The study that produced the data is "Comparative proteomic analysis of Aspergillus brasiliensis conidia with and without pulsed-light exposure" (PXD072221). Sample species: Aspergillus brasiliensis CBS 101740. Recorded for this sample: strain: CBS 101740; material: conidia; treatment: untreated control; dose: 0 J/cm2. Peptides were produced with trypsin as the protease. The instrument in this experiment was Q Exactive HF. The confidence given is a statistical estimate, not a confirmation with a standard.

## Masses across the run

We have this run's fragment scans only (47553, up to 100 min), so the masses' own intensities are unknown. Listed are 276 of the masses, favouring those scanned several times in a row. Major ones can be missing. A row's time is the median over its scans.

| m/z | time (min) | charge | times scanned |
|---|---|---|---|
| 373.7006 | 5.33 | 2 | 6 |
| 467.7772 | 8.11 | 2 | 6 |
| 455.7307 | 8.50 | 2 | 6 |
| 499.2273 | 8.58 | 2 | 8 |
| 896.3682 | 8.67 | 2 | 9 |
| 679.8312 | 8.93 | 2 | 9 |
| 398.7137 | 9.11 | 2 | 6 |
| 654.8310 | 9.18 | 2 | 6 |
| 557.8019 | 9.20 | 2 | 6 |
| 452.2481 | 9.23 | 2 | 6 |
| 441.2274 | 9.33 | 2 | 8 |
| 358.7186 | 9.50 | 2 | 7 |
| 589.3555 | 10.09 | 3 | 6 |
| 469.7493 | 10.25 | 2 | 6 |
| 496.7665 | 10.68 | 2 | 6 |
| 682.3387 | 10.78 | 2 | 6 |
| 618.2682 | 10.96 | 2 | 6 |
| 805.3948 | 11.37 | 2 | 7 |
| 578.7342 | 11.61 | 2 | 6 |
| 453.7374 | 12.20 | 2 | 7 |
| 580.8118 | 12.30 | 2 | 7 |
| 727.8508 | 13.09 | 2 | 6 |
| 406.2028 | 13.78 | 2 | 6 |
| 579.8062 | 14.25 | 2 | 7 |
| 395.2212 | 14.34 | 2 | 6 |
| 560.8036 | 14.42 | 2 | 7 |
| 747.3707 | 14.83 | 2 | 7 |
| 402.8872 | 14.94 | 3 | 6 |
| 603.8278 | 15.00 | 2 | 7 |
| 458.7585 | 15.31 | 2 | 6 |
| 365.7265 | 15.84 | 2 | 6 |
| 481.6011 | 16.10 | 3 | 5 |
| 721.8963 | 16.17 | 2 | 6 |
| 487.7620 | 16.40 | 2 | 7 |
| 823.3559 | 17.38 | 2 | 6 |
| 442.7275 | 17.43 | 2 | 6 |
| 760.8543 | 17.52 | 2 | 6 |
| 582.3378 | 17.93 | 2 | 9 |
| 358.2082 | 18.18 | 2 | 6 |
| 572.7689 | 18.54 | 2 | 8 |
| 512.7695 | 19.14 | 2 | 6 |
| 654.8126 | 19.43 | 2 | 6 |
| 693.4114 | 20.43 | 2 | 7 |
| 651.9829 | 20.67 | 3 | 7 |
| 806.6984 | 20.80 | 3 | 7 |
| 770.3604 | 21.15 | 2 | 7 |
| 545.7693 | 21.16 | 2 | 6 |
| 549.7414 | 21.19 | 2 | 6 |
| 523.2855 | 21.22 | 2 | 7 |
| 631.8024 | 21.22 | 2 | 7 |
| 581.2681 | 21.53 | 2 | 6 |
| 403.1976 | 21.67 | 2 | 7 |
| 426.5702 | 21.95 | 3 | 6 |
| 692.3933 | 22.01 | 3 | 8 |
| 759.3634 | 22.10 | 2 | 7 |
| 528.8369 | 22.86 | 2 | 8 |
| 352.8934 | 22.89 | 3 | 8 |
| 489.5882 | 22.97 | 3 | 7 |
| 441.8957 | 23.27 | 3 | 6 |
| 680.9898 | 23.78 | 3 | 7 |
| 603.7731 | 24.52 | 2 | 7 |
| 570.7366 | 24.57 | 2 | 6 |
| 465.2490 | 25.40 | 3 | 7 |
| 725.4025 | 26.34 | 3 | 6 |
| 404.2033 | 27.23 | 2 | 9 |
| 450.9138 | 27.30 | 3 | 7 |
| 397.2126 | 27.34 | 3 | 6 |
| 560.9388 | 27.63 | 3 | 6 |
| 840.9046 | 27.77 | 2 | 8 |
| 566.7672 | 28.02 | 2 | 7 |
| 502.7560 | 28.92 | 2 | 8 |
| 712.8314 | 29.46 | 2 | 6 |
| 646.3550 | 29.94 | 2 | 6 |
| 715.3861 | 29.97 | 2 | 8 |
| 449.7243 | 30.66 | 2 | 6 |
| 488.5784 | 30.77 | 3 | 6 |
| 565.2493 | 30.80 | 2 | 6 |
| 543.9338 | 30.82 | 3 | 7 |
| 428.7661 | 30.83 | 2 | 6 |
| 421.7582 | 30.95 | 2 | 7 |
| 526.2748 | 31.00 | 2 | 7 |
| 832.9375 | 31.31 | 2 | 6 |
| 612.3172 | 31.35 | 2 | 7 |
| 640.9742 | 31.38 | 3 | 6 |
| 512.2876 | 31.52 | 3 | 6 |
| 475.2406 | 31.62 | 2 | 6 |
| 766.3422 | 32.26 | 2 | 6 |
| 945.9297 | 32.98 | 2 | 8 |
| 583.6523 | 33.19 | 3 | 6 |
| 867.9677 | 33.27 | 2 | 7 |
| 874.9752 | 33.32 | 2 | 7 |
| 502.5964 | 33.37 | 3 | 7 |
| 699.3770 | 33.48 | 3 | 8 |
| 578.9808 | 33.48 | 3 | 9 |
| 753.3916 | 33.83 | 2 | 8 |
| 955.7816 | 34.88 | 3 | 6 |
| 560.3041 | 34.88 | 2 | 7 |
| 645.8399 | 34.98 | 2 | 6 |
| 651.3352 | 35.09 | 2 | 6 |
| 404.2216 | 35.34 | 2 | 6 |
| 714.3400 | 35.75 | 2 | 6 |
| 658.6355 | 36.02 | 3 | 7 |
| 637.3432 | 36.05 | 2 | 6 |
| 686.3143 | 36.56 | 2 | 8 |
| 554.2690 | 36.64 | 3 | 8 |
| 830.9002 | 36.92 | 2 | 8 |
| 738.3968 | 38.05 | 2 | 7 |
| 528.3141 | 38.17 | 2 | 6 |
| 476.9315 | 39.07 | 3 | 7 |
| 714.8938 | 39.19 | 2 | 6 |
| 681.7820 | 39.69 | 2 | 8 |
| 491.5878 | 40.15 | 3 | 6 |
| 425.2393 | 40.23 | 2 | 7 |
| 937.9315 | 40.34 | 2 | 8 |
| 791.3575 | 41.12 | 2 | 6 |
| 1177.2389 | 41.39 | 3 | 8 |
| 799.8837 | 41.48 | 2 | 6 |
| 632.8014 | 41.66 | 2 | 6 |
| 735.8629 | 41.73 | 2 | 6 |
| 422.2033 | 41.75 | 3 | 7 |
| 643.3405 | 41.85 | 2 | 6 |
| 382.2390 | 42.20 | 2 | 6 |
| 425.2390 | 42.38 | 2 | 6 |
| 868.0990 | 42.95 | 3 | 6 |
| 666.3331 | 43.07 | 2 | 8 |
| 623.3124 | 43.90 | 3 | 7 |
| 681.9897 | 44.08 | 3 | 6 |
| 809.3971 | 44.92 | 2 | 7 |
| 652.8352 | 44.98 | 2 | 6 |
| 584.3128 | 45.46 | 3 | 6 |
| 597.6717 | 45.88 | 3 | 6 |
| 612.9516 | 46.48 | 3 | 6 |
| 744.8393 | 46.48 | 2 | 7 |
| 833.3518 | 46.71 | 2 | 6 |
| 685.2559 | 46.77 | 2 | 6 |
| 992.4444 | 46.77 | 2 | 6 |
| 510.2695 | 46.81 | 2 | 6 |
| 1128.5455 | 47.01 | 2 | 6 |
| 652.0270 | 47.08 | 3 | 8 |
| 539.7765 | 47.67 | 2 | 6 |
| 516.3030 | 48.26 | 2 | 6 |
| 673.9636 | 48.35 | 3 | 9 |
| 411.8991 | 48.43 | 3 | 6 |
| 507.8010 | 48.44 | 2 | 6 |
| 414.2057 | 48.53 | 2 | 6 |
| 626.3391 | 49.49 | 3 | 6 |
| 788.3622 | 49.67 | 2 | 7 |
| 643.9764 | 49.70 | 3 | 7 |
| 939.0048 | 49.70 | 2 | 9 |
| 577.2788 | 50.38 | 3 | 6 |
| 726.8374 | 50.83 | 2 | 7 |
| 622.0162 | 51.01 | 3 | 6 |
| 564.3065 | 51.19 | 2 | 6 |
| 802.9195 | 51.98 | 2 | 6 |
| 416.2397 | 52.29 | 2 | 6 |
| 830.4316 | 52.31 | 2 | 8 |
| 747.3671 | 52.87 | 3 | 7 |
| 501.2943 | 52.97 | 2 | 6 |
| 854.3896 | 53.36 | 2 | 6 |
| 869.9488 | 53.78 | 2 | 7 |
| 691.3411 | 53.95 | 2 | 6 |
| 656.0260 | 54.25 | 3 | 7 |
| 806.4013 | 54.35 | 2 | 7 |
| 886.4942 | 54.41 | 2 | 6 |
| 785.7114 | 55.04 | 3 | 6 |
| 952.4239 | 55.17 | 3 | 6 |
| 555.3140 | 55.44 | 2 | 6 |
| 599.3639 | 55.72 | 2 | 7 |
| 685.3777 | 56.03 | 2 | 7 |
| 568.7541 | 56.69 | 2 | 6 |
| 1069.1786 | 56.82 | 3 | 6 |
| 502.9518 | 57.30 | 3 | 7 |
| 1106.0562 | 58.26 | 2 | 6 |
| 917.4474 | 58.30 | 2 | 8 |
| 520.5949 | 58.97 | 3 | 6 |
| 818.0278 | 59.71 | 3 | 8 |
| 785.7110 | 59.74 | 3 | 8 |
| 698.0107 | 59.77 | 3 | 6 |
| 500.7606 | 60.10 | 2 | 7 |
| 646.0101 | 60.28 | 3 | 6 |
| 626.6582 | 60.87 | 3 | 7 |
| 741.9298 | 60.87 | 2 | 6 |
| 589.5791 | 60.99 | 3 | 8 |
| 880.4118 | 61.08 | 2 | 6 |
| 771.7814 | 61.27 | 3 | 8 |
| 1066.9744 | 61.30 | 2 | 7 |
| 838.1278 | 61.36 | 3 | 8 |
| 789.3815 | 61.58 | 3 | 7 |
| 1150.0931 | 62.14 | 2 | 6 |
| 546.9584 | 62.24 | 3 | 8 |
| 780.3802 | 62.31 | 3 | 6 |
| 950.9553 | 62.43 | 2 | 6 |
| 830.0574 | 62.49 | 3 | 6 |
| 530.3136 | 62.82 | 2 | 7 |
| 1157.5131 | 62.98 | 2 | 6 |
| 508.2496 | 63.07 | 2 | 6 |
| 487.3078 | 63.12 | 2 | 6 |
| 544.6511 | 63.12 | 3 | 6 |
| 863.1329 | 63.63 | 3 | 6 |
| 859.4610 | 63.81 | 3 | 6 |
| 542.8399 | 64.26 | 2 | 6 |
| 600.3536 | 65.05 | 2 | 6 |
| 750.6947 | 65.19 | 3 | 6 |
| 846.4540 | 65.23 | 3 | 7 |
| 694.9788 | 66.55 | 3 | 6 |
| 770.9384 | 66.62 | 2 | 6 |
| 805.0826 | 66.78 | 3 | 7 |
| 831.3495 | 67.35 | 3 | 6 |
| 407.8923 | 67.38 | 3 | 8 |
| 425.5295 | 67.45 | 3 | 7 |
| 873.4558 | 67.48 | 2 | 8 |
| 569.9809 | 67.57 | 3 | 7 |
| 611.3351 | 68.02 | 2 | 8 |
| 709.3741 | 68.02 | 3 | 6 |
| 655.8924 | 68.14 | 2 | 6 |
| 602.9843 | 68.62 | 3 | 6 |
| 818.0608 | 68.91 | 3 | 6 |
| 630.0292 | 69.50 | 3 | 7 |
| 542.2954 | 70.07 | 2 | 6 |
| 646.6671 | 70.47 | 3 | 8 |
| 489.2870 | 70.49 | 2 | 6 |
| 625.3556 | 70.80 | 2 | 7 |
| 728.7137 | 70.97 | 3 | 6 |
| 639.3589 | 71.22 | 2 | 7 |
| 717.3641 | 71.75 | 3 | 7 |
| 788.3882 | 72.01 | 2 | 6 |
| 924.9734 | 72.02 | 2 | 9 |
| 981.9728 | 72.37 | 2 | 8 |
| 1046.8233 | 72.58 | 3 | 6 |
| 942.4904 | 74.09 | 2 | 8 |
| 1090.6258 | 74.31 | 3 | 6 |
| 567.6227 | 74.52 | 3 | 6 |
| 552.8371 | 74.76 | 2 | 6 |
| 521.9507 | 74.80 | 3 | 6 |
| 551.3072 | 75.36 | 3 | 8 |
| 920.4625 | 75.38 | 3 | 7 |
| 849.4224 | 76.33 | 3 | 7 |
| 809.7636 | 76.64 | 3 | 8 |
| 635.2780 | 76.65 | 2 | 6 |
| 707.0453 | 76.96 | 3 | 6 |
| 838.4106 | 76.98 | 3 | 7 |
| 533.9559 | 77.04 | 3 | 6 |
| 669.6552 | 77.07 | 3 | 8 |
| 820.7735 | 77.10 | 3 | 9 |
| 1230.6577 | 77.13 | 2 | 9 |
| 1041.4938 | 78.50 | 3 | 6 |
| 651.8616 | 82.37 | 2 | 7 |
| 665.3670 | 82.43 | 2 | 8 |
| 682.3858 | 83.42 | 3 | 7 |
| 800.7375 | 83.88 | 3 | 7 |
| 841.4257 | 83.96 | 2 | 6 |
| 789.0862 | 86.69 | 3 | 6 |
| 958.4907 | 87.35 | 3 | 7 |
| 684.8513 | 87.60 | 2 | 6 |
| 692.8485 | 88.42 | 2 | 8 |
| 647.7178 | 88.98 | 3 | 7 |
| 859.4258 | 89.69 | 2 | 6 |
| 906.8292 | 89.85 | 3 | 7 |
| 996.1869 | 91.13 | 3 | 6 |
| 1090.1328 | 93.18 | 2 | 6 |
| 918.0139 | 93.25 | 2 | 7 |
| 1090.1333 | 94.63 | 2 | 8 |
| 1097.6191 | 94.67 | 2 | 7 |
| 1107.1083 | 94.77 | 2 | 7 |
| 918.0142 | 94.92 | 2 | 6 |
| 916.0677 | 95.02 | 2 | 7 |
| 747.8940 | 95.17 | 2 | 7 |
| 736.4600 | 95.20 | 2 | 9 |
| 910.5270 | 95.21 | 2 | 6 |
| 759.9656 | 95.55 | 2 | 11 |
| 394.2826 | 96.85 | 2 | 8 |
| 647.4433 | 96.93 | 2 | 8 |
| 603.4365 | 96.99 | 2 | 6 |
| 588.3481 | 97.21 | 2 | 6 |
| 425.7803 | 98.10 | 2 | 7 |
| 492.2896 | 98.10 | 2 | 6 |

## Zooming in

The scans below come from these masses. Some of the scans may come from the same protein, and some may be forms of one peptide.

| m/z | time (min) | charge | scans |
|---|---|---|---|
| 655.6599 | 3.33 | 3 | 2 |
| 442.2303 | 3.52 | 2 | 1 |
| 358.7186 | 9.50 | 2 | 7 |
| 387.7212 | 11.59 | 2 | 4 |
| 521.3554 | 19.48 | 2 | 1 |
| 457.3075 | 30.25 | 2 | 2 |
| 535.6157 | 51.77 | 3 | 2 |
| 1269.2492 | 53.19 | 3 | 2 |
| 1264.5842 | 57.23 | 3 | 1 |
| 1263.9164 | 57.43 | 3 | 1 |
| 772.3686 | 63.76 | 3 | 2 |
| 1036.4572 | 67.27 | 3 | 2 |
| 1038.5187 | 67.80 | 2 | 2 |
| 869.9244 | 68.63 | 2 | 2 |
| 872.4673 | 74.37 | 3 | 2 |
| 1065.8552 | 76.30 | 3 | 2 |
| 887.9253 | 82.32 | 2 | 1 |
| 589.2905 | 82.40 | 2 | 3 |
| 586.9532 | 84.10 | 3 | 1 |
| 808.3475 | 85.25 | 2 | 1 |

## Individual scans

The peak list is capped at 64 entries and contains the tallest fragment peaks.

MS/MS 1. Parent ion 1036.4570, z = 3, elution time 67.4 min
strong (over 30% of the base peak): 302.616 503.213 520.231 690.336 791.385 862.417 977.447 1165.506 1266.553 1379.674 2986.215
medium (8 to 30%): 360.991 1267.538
Leading candidate: FEDGPNSTGVYM(ox)QASQLTGMDATGINDGSK
Probability correct: 90%
Runners-up: -
Source protein: Cholesterol oxidase (ASPBRDRAFT_204420, A0A1L9URA2)
Peak annotations: 520.231 is y5; 690.336 is y7; 791.385 is y8; 862.417 is y9; 977.447 is y10; 1165.506 is y12; 1266.553 is y13

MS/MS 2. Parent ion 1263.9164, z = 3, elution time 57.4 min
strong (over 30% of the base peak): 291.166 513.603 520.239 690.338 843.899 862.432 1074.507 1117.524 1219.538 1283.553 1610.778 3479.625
Leading candidate: VPQTTRFEDGPNSTGVYM(ox)QASQLTGMDATGINDGSK
Probability correct: 30%
Runners-up: VPQTTRFEDGPNSTGVYMQASQLTGM(ox)DATGINDGSK - 30%
Localization is not certain.
Source protein: Cholesterol oxidase (ASPBRDRAFT_204420, A0A1L9URA2), if the peptide is right
Peak annotations for the leading candidate: 291.166 is y3; 520.239 is y5; 690.338 is y7; 862.432 is y9; 1074.507 is b9; 843.899 is b16++

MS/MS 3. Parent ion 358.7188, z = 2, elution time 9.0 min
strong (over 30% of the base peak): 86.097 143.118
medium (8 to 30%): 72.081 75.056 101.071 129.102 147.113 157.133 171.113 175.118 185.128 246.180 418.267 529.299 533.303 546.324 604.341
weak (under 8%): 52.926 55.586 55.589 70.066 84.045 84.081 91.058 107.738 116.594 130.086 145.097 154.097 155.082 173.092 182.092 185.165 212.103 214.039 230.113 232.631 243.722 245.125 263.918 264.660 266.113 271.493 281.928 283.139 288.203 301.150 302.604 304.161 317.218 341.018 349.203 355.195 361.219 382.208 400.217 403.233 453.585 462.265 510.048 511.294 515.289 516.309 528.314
Leading candidate: GIQTAVK
Probability correct: 98%
Runners-up: -
Source protein: Catalase (ASPBRDRAFT_130627, A0A1L9UD77)
Peak annotations: 147.113 is y1; 246.180 is y2; 317.218 is y3; 418.267 is y4; 546.324 is y5; 171.113 is b2; 400.217 is b4; 129.102 is y1-H2O; 130.086 is y1-NH3; 528.314 is y5-H2O; 529.299 is y5-NH3; 264.660 is y5-H2O++; 382.208 is b4-H2O; 143.118 is a2; 145.097 is internal TA-CO; 155.082 is internal TA-H2O; 173.092 is internal TA; 212.103 is internal QT-H2O; 230.113 is internal QT; 283.139 is internal QTA-H2O; 301.150 is internal QTA; 72.081 is Imm-V; 84.045 is Imm-Q-NH3; 84.081 is Imm-K-NH3; 86.097 is Imm-L/I; 101.071 is Imm-Q

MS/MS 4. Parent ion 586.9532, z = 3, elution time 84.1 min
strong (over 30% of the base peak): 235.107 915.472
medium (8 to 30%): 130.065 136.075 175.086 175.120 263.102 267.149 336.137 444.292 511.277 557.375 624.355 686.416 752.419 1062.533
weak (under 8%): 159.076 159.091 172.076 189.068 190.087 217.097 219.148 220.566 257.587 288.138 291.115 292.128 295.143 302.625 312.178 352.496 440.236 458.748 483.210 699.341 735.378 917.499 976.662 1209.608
Leading candidate: DFVGMFFYQIAQHR
Probability correct: 99%
Runners-up: -
Source protein: Catalase (ASPBRDRAFT_130627, A0A1L9UD77)
Peak annotations: 175.120 is y1; 312.178 is y2; 440.236 is y3; 511.277 is y4; 624.355 is y5; 752.419 is y6; 915.472 is y7; 1062.533 is y8; 1209.608 is y9; 699.341 is y11++; 263.102 is b2; 735.378 is y6-NH3; 235.107 is a2; 189.068 is internal GM; 267.149 is internal FF-CO; 288.138 is internal VGM; 292.128 is internal YQ; 295.143 is internal FF; 336.137 is internal GMF; 136.075 is Imm-Y

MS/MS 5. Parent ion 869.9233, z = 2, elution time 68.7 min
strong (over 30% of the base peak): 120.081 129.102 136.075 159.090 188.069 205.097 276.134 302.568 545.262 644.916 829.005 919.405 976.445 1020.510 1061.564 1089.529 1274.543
Leading candidate: NYQRELDGLSSTVAW
Probability correct: 90%
Runners-up: -
Source protein: Catalase (ASPBRDRAFT_130627, A0A1L9UD77)
Peak annotations: 205.097 is y1; 276.134 is y2; 976.445 is b8; 1089.529 is b9; 136.075 is Imm-Y; 159.090 is Imm-W

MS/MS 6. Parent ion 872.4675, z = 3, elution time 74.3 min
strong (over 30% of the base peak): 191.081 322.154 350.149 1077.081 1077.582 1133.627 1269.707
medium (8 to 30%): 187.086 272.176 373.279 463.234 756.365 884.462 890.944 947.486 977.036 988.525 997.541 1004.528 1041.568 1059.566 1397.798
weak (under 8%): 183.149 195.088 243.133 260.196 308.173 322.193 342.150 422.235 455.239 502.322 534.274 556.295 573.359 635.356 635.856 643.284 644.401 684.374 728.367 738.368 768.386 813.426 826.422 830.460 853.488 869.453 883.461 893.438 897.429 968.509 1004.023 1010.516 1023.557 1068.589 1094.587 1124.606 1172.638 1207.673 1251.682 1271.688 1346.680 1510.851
Leading candidate: YWIAETFGHLKPLAGTGEAAELIK
Probability correct: 99%
Runners-up: -
Source protein: Catalase (ASPBRDRAFT_130627, A0A1L9UD77)
Peak annotations: 260.196 is y2; 373.279 is y3; 502.322 is y4; 573.359 is y5; 644.401 is y6; 830.460 is y8; 988.525 is y10; 1059.566 is y11; 1172.638 is y12; 1269.707 is y13; 635.356 is y13++; 1397.798 is y14; 977.036 is y19++; 1041.568 is y20++; 1077.081 is y21++; 1133.627 is y22++; 350.149 is b2; 463.234 is b3; 534.274 is b4; 1346.680 is b11; 813.426 is y8-NH3; 1251.682 is y13-H2O; 1124.606 is y22-H2O++; 884.462 is b16-H2O++; 322.154 is a2; 195.088 is internal GH; 243.133 is internal EL; 308.173 is internal GHL; 455.239 is internal FGHL; 635.856 is y13++ iso1; 1077.582 is y21++ iso1

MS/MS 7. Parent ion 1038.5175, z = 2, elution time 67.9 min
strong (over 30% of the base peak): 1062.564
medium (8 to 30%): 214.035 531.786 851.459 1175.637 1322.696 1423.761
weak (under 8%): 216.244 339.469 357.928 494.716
Leading candidate: STMFDATFIPGGPHVETLR
Probability correct: 90%
Runners-up: -
Source protein: Catalase (ASPBRDRAFT_130627, A0A1L9UD77)
Peak annotations: 851.459 is y7; 1062.564 is y10; 531.786 is y10++; 1175.637 is y11; 1322.696 is y12; 1423.761 is y13

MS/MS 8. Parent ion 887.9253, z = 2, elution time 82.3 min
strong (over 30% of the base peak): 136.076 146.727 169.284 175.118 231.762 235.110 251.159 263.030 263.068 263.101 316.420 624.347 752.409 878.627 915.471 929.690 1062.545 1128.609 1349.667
Relative to scan 4, the neutral mass is about 16.00 Da heavier. Shared peaks include scan 4's b2, y1, y5, y6, y7 and y8.
Leading candidate: DFVGM(ox)FFYQIAQHR
Probability correct: 90%
Runners-up: -
Source protein: Catalase (ASPBRDRAFT_130627, A0A1L9UD77)
Peak annotations: 175.118 is y1; 624.347 is y5; 752.409 is y6; 915.471 is y7; 1062.545 is y8; 263.101 is b2; 1349.667 is y11-CH4SO; 235.110 is a2; 136.076 is Imm-Y

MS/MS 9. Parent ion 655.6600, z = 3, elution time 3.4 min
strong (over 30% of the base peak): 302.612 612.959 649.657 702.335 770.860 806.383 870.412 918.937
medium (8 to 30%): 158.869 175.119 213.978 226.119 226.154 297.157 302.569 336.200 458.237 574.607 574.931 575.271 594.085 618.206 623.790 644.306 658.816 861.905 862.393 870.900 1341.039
Leading candidate: KPQAHSASGADRGPQSQSR
Probability correct: 90%
Runners-up: -
Source protein: Cholesterol oxidase (ASPBRDRAFT_204420, A0A1L9URA2)
Peak annotations: 175.119 is y1; 458.237 is y8++; 658.816 is y13++; 702.335 is y14++; 770.860 is y15++; 806.383 is y16++; 870.412 is y17++; 918.937 is y18++; 612.959 is y18+++; 226.154 is b2; 861.905 is y17-NH3++; 336.200 is b3-H2O; 623.790 is b13-NH3++; 649.657 is precursor-H2O+++; 226.119 is internal PQ; 297.157 is internal PQA

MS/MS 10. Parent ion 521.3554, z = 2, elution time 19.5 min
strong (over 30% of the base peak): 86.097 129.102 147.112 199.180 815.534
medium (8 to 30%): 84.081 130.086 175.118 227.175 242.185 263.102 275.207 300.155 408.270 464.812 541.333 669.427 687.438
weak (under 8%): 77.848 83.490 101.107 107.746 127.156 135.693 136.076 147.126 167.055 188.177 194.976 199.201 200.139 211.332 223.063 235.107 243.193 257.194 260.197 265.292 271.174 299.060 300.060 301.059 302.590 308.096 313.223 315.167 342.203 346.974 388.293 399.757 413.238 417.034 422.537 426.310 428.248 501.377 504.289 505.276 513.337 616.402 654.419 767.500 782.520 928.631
Leading candidate: LLKADLLKK
Probability correct: 99%
Runners-up: -
Source protein: Cholesterol oxidase (ASPBRDRAFT_204420, A0A1L9URA2)
Peak annotations: 147.112 is y1; 275.207 is y2; 388.293 is y3; 501.377 is y4; 616.402 is y5; 687.438 is y6; 815.534 is y7; 408.270 is y7++; 464.812 is y8++; 227.175 is b2; 426.310 is b4; 541.333 is b5; 271.174 is b5++; 654.419 is b6; 767.500 is b7; 129.102 is y1-H2O; 130.086 is y1-NH3; 669.427 is y6-H2O; 399.757 is y7-NH3++; 199.180 is a2; 513.337 is a5; 200.139 is internal KA; 242.185 is internal LK; 300.155 is internal ADL; 313.223 is internal LKA; 315.167 is internal KAD; 342.203 is internal DLL; 413.238 is internal ADLL; 428.248 is internal LKAD; 84.081 is Imm-K-NH3; 86.097 is Imm-L/I; 101.107 is Imm-K

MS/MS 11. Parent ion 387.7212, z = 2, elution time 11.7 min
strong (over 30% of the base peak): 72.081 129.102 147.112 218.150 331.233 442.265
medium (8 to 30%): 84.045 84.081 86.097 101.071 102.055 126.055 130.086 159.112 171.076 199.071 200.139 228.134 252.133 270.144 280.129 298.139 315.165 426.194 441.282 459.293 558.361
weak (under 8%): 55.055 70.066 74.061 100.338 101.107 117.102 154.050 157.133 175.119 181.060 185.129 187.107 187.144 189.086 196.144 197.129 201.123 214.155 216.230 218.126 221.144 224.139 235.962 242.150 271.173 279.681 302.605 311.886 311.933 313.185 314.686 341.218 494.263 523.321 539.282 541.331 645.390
Leading candidate: ESVQIAK
Probability correct: 99%
Runners-up: -
Source protein: Catalase (ASPBRDRAFT_130627, A0A1L9UD77)
Peak annotations: 147.112 is y1; 218.150 is y2; 331.233 is y3; 459.293 is y4; 558.361 is y5; 279.681 is y5++; 645.390 is y6; 129.102 is y1-H2O; 130.086 is y1-NH3; 200.139 is y2-H2O; 201.123 is y2-NH3; 441.282 is y4-H2O; 442.265 is y4-NH3; 541.331 is y5-NH3; 271.173 is y5-NH3++; 314.686 is y6-NH3++; 199.071 is b2-H2O; 298.139 is b3-H2O; 426.194 is b4-H2O; 539.282 is b5-H2O; 102.055 is a1; 189.086 is a2; 157.133 is internal IA-CO; 159.112 is internal SV-CO; 185.129 is internal IA; 187.107 is internal SV; 214.155 is internal QI-CO; 228.134 is internal VQ; 242.150 is internal QI; 313.185 is internal QIA; 315.165 is internal SVQ; 341.218 is internal VQI; 72.081 is Imm-V; 84.045 is Imm-E-H2O; 84.081 is Imm-K-NH3; 86.097 is Imm-L/I; 101.071 is Imm-Q; 101.107 is Imm-K

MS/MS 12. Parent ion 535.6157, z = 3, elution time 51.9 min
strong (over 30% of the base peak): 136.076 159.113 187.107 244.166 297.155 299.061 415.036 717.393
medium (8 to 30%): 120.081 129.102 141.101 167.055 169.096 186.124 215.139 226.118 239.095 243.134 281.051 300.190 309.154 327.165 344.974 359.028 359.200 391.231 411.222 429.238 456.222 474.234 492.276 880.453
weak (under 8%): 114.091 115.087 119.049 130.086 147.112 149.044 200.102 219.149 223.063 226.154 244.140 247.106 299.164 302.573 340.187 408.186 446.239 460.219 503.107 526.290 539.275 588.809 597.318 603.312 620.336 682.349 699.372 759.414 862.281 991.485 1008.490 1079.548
Leading candidate: SVLEPAQYPQTFPK
Probability correct: 99%
Runners-up: -
Source protein: Cholesterol oxidase (ASPBRDRAFT_204420, A0A1L9URA2)
Peak annotations: 147.112 is y1; 244.166 is y2; 391.231 is y3; 492.276 is y4; 620.336 is y5; 717.393 is y6; 359.200 is y6++; 880.453 is y7; 1079.548 is y9; 588.809 is y10++; 759.414 is y13++; 187.107 is b2; 300.190 is b3; 429.238 is b4; 526.290 is b5; 597.318 is b6; 129.102 is y1-H2O; 130.086 is y1-NH3; 226.154 is y2-H2O; 603.312 is y5-NH3; 699.372 is y6-H2O; 991.485 is y8-NH3; 169.096 is b2-H2O; 411.222 is b4-H2O; 159.113 is a2; 200.102 is internal AQ; 215.139 is internal LE-CO; 226.118 is internal PQ; 243.134 is internal LE; 297.155 is internal PAQ; 309.154 is internal PQT-H2O; 327.165 is internal PQT; 340.187 is internal LEP; 460.219 is internal PAQY; 474.234 is internal PQTF; 120.081 is Imm-F; 136.076 is Imm-Y

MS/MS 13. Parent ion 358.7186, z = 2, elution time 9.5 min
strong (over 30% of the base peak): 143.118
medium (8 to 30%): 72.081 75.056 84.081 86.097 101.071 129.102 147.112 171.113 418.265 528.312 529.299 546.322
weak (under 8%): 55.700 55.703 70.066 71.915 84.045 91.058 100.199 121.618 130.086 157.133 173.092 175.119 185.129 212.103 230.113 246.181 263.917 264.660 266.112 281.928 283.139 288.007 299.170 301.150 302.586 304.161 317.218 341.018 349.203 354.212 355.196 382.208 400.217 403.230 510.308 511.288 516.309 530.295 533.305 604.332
The same precursor as scan 3. Recurring here: that scan's b2, b4, y1, y2, y3, y4 and y5.
Leading candidate: GIQTAVK
Probability correct: 99%
Runners-up: -
Source protein: Catalase (ASPBRDRAFT_130627, A0A1L9UD77)
Peak annotations: 147.112 is y1; 246.181 is y2; 317.218 is y3; 418.265 is y4; 546.322 is y5; 171.113 is b2; 299.170 is b3; 400.217 is b4; 129.102 is y1-H2O; 130.086 is y1-NH3; 528.312 is y5-H2O; 529.299 is y5-NH3; 264.660 is y5-H2O++; 382.208 is b4-H2O; 143.118 is a2; 173.092 is internal TA; 212.103 is internal QT-H2O; 230.113 is internal QT; 283.139 is internal QTA-H2O; 301.150 is internal QTA; 72.081 is Imm-V; 84.045 is Imm-Q-NH3; 84.081 is Imm-K-NH3; 86.097 is Imm-L/I; 101.071 is Imm-Q

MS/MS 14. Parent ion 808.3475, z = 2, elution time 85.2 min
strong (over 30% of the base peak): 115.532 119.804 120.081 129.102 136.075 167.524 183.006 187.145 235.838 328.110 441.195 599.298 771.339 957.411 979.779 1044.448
Leading candidate: (pyro)-QSELMSWGDNFYR
Probability correct: 99%
Runners-up: -
Source protein: Cholesterol oxidase (ASPBRDRAFT_204420, A0A1L9URA2)
Peak annotations: 599.298 is y4; 771.339 is y6; 957.411 is y7; 1044.448 is y8; 328.110 is b3; 441.195 is b4; 120.081 is Imm-F; 136.075 is Imm-Y

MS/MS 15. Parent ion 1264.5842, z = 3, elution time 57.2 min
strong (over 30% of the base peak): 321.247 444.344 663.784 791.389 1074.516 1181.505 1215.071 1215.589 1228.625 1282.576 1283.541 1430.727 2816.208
Leading candidate: VPQTTRFEDGPNSTGVYMQASQLTGM(ox)DATGINDGSK selected as M+2
Probability correct: 55%
Runners-up: -
Source protein: Cholesterol oxidase (ASPBRDRAFT_204420, A0A1L9URA2), if the peptide is right
Peak annotations: 791.389 is y8; 1181.505 is y12; 1282.576 is y13; 1074.516 is b9

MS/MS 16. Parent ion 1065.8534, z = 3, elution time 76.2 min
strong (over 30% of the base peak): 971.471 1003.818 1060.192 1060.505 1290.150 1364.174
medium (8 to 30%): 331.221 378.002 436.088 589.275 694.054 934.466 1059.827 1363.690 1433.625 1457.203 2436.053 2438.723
Leading candidate: WPGEFPEKLEDAVEELHVSGQFAPGDRR
Probability correct: 60%
Runners-up: -
Source protein: Cholesterol oxidase (ASPBRDRAFT_204420, A0A1L9URA2), if the peptide is right
Peak annotations: 331.221 is y2; 934.466 is y17++; 1290.150 is y23++; 1363.690 is y24++; 971.471 is b8; 1060.192 is precursor-NH3+++

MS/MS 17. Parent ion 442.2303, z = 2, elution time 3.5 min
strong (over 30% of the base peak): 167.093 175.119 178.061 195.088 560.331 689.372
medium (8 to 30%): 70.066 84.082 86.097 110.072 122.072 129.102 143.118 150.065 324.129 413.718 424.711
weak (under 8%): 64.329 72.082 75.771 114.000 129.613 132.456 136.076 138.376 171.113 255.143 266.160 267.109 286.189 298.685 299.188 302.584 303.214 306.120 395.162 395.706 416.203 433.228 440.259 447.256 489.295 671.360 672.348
Leading candidate: GHEAWKR
Probability correct: 99%
Runners-up: -
Source protein: Cholesterol oxidase (ASPBRDRAFT_204420, A0A1L9URA2)
Peak annotations: 175.119 is y1; 303.214 is y2; 489.295 is y3; 560.331 is y4; 689.372 is y5; 413.718 is y6++; 195.088 is b2; 324.129 is b3; 395.162 is b4; 286.189 is y2-NH3; 671.360 is y5-H2O; 672.348 is y5-NH3; 306.120 is b3-H2O; 167.093 is a2; 433.228 is precursor-H2O++; 267.109 is internal HE; 84.082 is Imm-K-NH3; 110.072 is Imm-H

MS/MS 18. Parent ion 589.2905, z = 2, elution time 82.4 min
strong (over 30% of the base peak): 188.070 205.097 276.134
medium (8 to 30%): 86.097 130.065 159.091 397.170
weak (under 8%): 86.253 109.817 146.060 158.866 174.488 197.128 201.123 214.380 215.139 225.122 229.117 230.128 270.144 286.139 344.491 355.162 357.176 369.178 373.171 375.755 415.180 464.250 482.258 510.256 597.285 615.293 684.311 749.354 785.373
Compared with scan 5, this peptide measures about 561.27 Da lighter. The peaks in common include scan 5's y1 and y2. Moved by the same mass: scan 5's b8 to 415.180 (b4 here).
Leading candidate: ELDGLSSTVAW
Probability correct: 90%
Runners-up: -
Source protein: Catalase (ASPBRDRAFT_130627, A0A1L9UD77)
Peak annotations: 205.097 is y1; 276.134 is y2; 415.180 is b4; 615.293 is b6; 225.122 is b2-H2O; 397.170 is b4-H2O; 510.256 is b5-H2O; 597.285 is b6-H2O; 684.311 is b7-H2O; 785.373 is b8-H2O; 215.139 is a2; 201.123 is internal LS; 229.117 is internal LD; 286.139 is internal LDG; 373.171 is internal DGLS; 86.097 is Imm-L/I; 159.091 is Imm-W

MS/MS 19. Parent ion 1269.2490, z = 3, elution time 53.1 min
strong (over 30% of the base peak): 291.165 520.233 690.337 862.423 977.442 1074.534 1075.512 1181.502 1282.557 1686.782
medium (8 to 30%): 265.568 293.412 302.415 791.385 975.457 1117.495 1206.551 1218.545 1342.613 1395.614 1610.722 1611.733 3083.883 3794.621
Against scan 1, this peptide measures about 698.38 Da heavier. The peaks in common include scan 1's y5, y7, y8, y9 and y10.
Leading candidate: VPQTTRFEDGPNSTGVYM(ox)QASQLTGM(ox)DATGINDGSK
Probability correct: 90%
Runners-up: -
Source protein: Cholesterol oxidase (ASPBRDRAFT_204420, A0A1L9URA2)
Peak annotations: 291.165 is y3; 520.233 is y5; 690.337 is y7; 791.385 is y8; 862.423 is y9; 977.442 is y10; 1181.502 is y12; 1282.557 is y13; 1395.614 is y14; 1610.722 is y16; 1342.613 is b12; 1686.782 is b16; 1218.545 is y13-CH4SO; 1611.733 is y16 iso1

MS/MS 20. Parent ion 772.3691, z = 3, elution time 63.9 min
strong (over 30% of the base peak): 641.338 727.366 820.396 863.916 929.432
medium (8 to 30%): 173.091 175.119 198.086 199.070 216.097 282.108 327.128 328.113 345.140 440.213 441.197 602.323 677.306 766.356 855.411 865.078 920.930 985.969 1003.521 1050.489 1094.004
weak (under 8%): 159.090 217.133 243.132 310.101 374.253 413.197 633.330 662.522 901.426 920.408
Leading candidate: QSELMSWGDNFYRVPQTTR
Probability correct: 99%
Runners-up: -
Source protein: Cholesterol oxidase (ASPBRDRAFT_204420, A0A1L9URA2)
Peak annotations: 175.119 is y1; 602.323 is y5; 641.338 is y10++; 727.366 is y12++; 820.396 is y13++; 863.916 is y14++; 929.432 is y15++; 985.969 is y16++; 1050.489 is y17++; 1094.004 is y18++; 216.097 is b2; 345.140 is b3; 1003.521 is y8-NH3; 855.411 is y14-NH3++; 920.930 is y15-NH3++; 198.086 is b2-H2O; 199.070 is b2-NH3; 327.128 is b3-H2O; 328.113 is b3-NH3; 440.213 is b4-H2O; 441.197 is b4-NH3; 766.356 is precursor-H2O+++; 243.132 is internal EL; 159.090 is Imm-W

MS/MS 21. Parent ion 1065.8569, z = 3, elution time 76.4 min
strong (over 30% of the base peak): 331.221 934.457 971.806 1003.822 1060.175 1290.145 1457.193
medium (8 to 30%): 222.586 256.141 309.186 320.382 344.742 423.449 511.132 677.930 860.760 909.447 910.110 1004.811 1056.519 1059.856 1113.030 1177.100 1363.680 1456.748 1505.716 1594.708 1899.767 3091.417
Leading candidate: WPGEFPEKLEDAVEELHVSGQFAPGDRR
Probability correct: 90%
Runners-up: -
Source protein: Cholesterol oxidase (ASPBRDRAFT_204420, A0A1L9URA2)
Peak annotations: 331.221 is y2; 1056.519 is y19++; 1177.100 is y21++; 1290.145 is y23++; 1363.680 is y24++; 1003.822 is y27+++; 256.141 is a2; 1059.856 is precursor-H2O+++; 1060.175 is precursor-NH3+++

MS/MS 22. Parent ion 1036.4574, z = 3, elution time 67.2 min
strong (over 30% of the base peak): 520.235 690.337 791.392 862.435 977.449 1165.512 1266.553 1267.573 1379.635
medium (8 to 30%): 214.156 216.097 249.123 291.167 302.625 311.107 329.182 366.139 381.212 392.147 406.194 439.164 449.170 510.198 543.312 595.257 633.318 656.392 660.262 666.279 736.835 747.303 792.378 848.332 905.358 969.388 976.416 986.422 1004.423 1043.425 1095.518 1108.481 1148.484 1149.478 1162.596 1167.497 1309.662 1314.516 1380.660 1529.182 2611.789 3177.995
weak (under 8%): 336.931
The same precursor as scan 1 and at about the same time. The peaks in common include that scan's y5, y7, y8, y9, y10, y12 and y13.
Leading candidate: FEDGPNSTGVYM(ox)QASQLTGMDATGINDGSK
Probability correct: 99%
Runners-up: -
Source protein: Cholesterol oxidase (ASPBRDRAFT_204420, A0A1L9URA2)
Peak annotations: 291.167 is y3; 406.194 is y4; 520.235 is y5; 633.318 is y6; 690.337 is y7; 791.392 is y8; 862.435 is y9; 977.449 is y10; 1108.481 is y11; 1165.512 is y12; 1266.553 is y13; 1379.635 is y14; 392.147 is b3; 449.170 is b4; 660.262 is b6; 747.303 is b7; 848.332 is b8; 905.358 is b9; 1004.423 is b10; 1167.497 is b11; 1314.516 is b12; 1148.484 is y12-NH3; 986.422 is b10-H2O; 1149.478 is b11-H2O; 249.123 is a2; 216.097 is internal SQ; 311.107 is internal YM(ox); 329.182 is internal SQL; 439.164 is internal YM(ox)Q; 510.198 is internal YM(ox)QA

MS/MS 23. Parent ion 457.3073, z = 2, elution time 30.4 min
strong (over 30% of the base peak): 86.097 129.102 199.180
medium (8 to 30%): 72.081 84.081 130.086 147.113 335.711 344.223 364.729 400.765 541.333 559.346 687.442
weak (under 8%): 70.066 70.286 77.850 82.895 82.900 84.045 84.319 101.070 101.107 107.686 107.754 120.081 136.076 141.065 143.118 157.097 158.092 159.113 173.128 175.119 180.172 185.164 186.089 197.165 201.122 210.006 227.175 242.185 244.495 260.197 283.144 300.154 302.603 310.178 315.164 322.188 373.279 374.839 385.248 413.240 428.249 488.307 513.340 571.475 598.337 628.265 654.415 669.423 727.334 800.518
Compared with scan 10, this peptide measures about 128.10 Da lighter. Shared peaks include that scan's b2, b5, b6 and y1. Moved by the same mass: that scan's y3 to 260.197 (y2 here), y4 to 373.279 (y3 here), y5 to 488.307 (y4 here), y6 to 559.346 (y5 here), y7 to 687.442 (y6 here).
Leading candidate: LLKADLLK
Probability correct: 98%
Runners-up: -
Source protein: Cholesterol oxidase (ASPBRDRAFT_204420, A0A1L9URA2)
Peak annotations: 147.113 is y1; 260.197 is y2; 373.279 is y3; 488.307 is y4; 559.346 is y5; 687.442 is y6; 344.223 is y6++; 800.518 is y7; 400.765 is y7++; 227.175 is b2; 541.333 is b5; 654.415 is b6; 129.102 is y1-H2O; 130.086 is y1-NH3; 242.185 is y2-H2O; 669.423 is y6-H2O; 335.711 is y6-NH3++; 199.180 is a2; 513.340 is a5; 300.154 is internal ADL; 315.164 is internal KAD; 413.240 is internal ADLL; 428.249 is internal LKAD; 84.081 is Imm-K-NH3; 86.097 is Imm-L/I; 101.107 is Imm-K

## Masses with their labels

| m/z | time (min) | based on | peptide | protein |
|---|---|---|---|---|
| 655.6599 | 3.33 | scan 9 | KPQAHSASGADRGPQSQSR | Cholesterol oxidase (A0A1L9URA2) |
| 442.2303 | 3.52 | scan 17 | GHEAWKR | Cholesterol oxidase (A0A1L9URA2) |
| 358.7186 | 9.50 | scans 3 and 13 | GIQTAVK | Catalase (A0A1L9UD77) |
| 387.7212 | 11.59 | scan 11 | ESVQIAK | Catalase (A0A1L9UD77) |
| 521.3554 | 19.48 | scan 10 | LLKADLLKK | Cholesterol oxidase (A0A1L9URA2) |
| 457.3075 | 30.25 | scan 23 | LLKADLLK | Cholesterol oxidase (A0A1L9URA2) |
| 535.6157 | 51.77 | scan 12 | SVLEPAQYPQTFPK | Cholesterol oxidase (A0A1L9URA2) |
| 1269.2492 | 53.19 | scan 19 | VPQTTRFEDGPNSTGVYM(ox)QASQLTGM(ox)DATGINDGSK | Cholesterol oxidase (A0A1L9URA2) |
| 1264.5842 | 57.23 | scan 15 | VPQTTRFEDGPNSTGVYMQASQLTGM(ox)DATGINDGSK selected as M+2 (uncertain) | Cholesterol oxidase (A0A1L9URA2), if the peptide is right |
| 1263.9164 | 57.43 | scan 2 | VPQTTRFEDGPNSTGVYM(ox)QASQLTGMDATGINDGSK (only a guess) | Cholesterol oxidase (A0A1L9URA2), if the peptide is right |
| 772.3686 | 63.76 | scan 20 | QSELMSWGDNFYRVPQTTR | Cholesterol oxidase (A0A1L9URA2) |
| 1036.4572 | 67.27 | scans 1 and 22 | FEDGPNSTGVYM(ox)QASQLTGMDATGINDGSK | Cholesterol oxidase (A0A1L9URA2) |
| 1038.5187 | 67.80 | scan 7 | STMFDATFIPGGPHVETLR | Catalase (A0A1L9UD77) |
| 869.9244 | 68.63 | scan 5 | NYQRELDGLSSTVAW | Catalase (A0A1L9UD77) |
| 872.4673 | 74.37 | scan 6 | YWIAETFGHLKPLAGTGEAAELIK | Catalase (A0A1L9UD77) |
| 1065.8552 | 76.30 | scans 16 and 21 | WPGEFPEKLEDAVEELHVSGQFAPGDRR | Cholesterol oxidase (A0A1L9URA2) |
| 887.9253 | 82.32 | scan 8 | DFVGM(ox)FFYQIAQHR | Catalase (A0A1L9UD77) |
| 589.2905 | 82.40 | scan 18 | ELDGLSSTVAW | Catalase (A0A1L9UD77) |
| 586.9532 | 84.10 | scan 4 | DFVGMFFYQIAQHR | Catalase (A0A1L9UD77) |
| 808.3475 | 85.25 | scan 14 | (pyro)-QSELMSWGDNFYR | Cholesterol oxidase (A0A1L9URA2) |

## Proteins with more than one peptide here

- Scans 1, 9, 10, 12, 14, 17, 19, 20, 21, 22 and 23: 10 peptides of Cholesterol oxidase (ASPBRDRAFT_204420, A0A1L9URA2). These scans cover residues 84-102, 152-179, 241-247 and 254-325 of its 1305 residues. Scans 2, 15 and 16 may belong here too.
- Scans 3, 4, 5, 6, 7, 8, 11, 13 and 18: 7 peptides of Catalase (ASPBRDRAFT_130627, A0A1L9UD77). These scans cover residues 577-583, 623-641, 648-671, 710-716 and 720-748 of its 748 residues.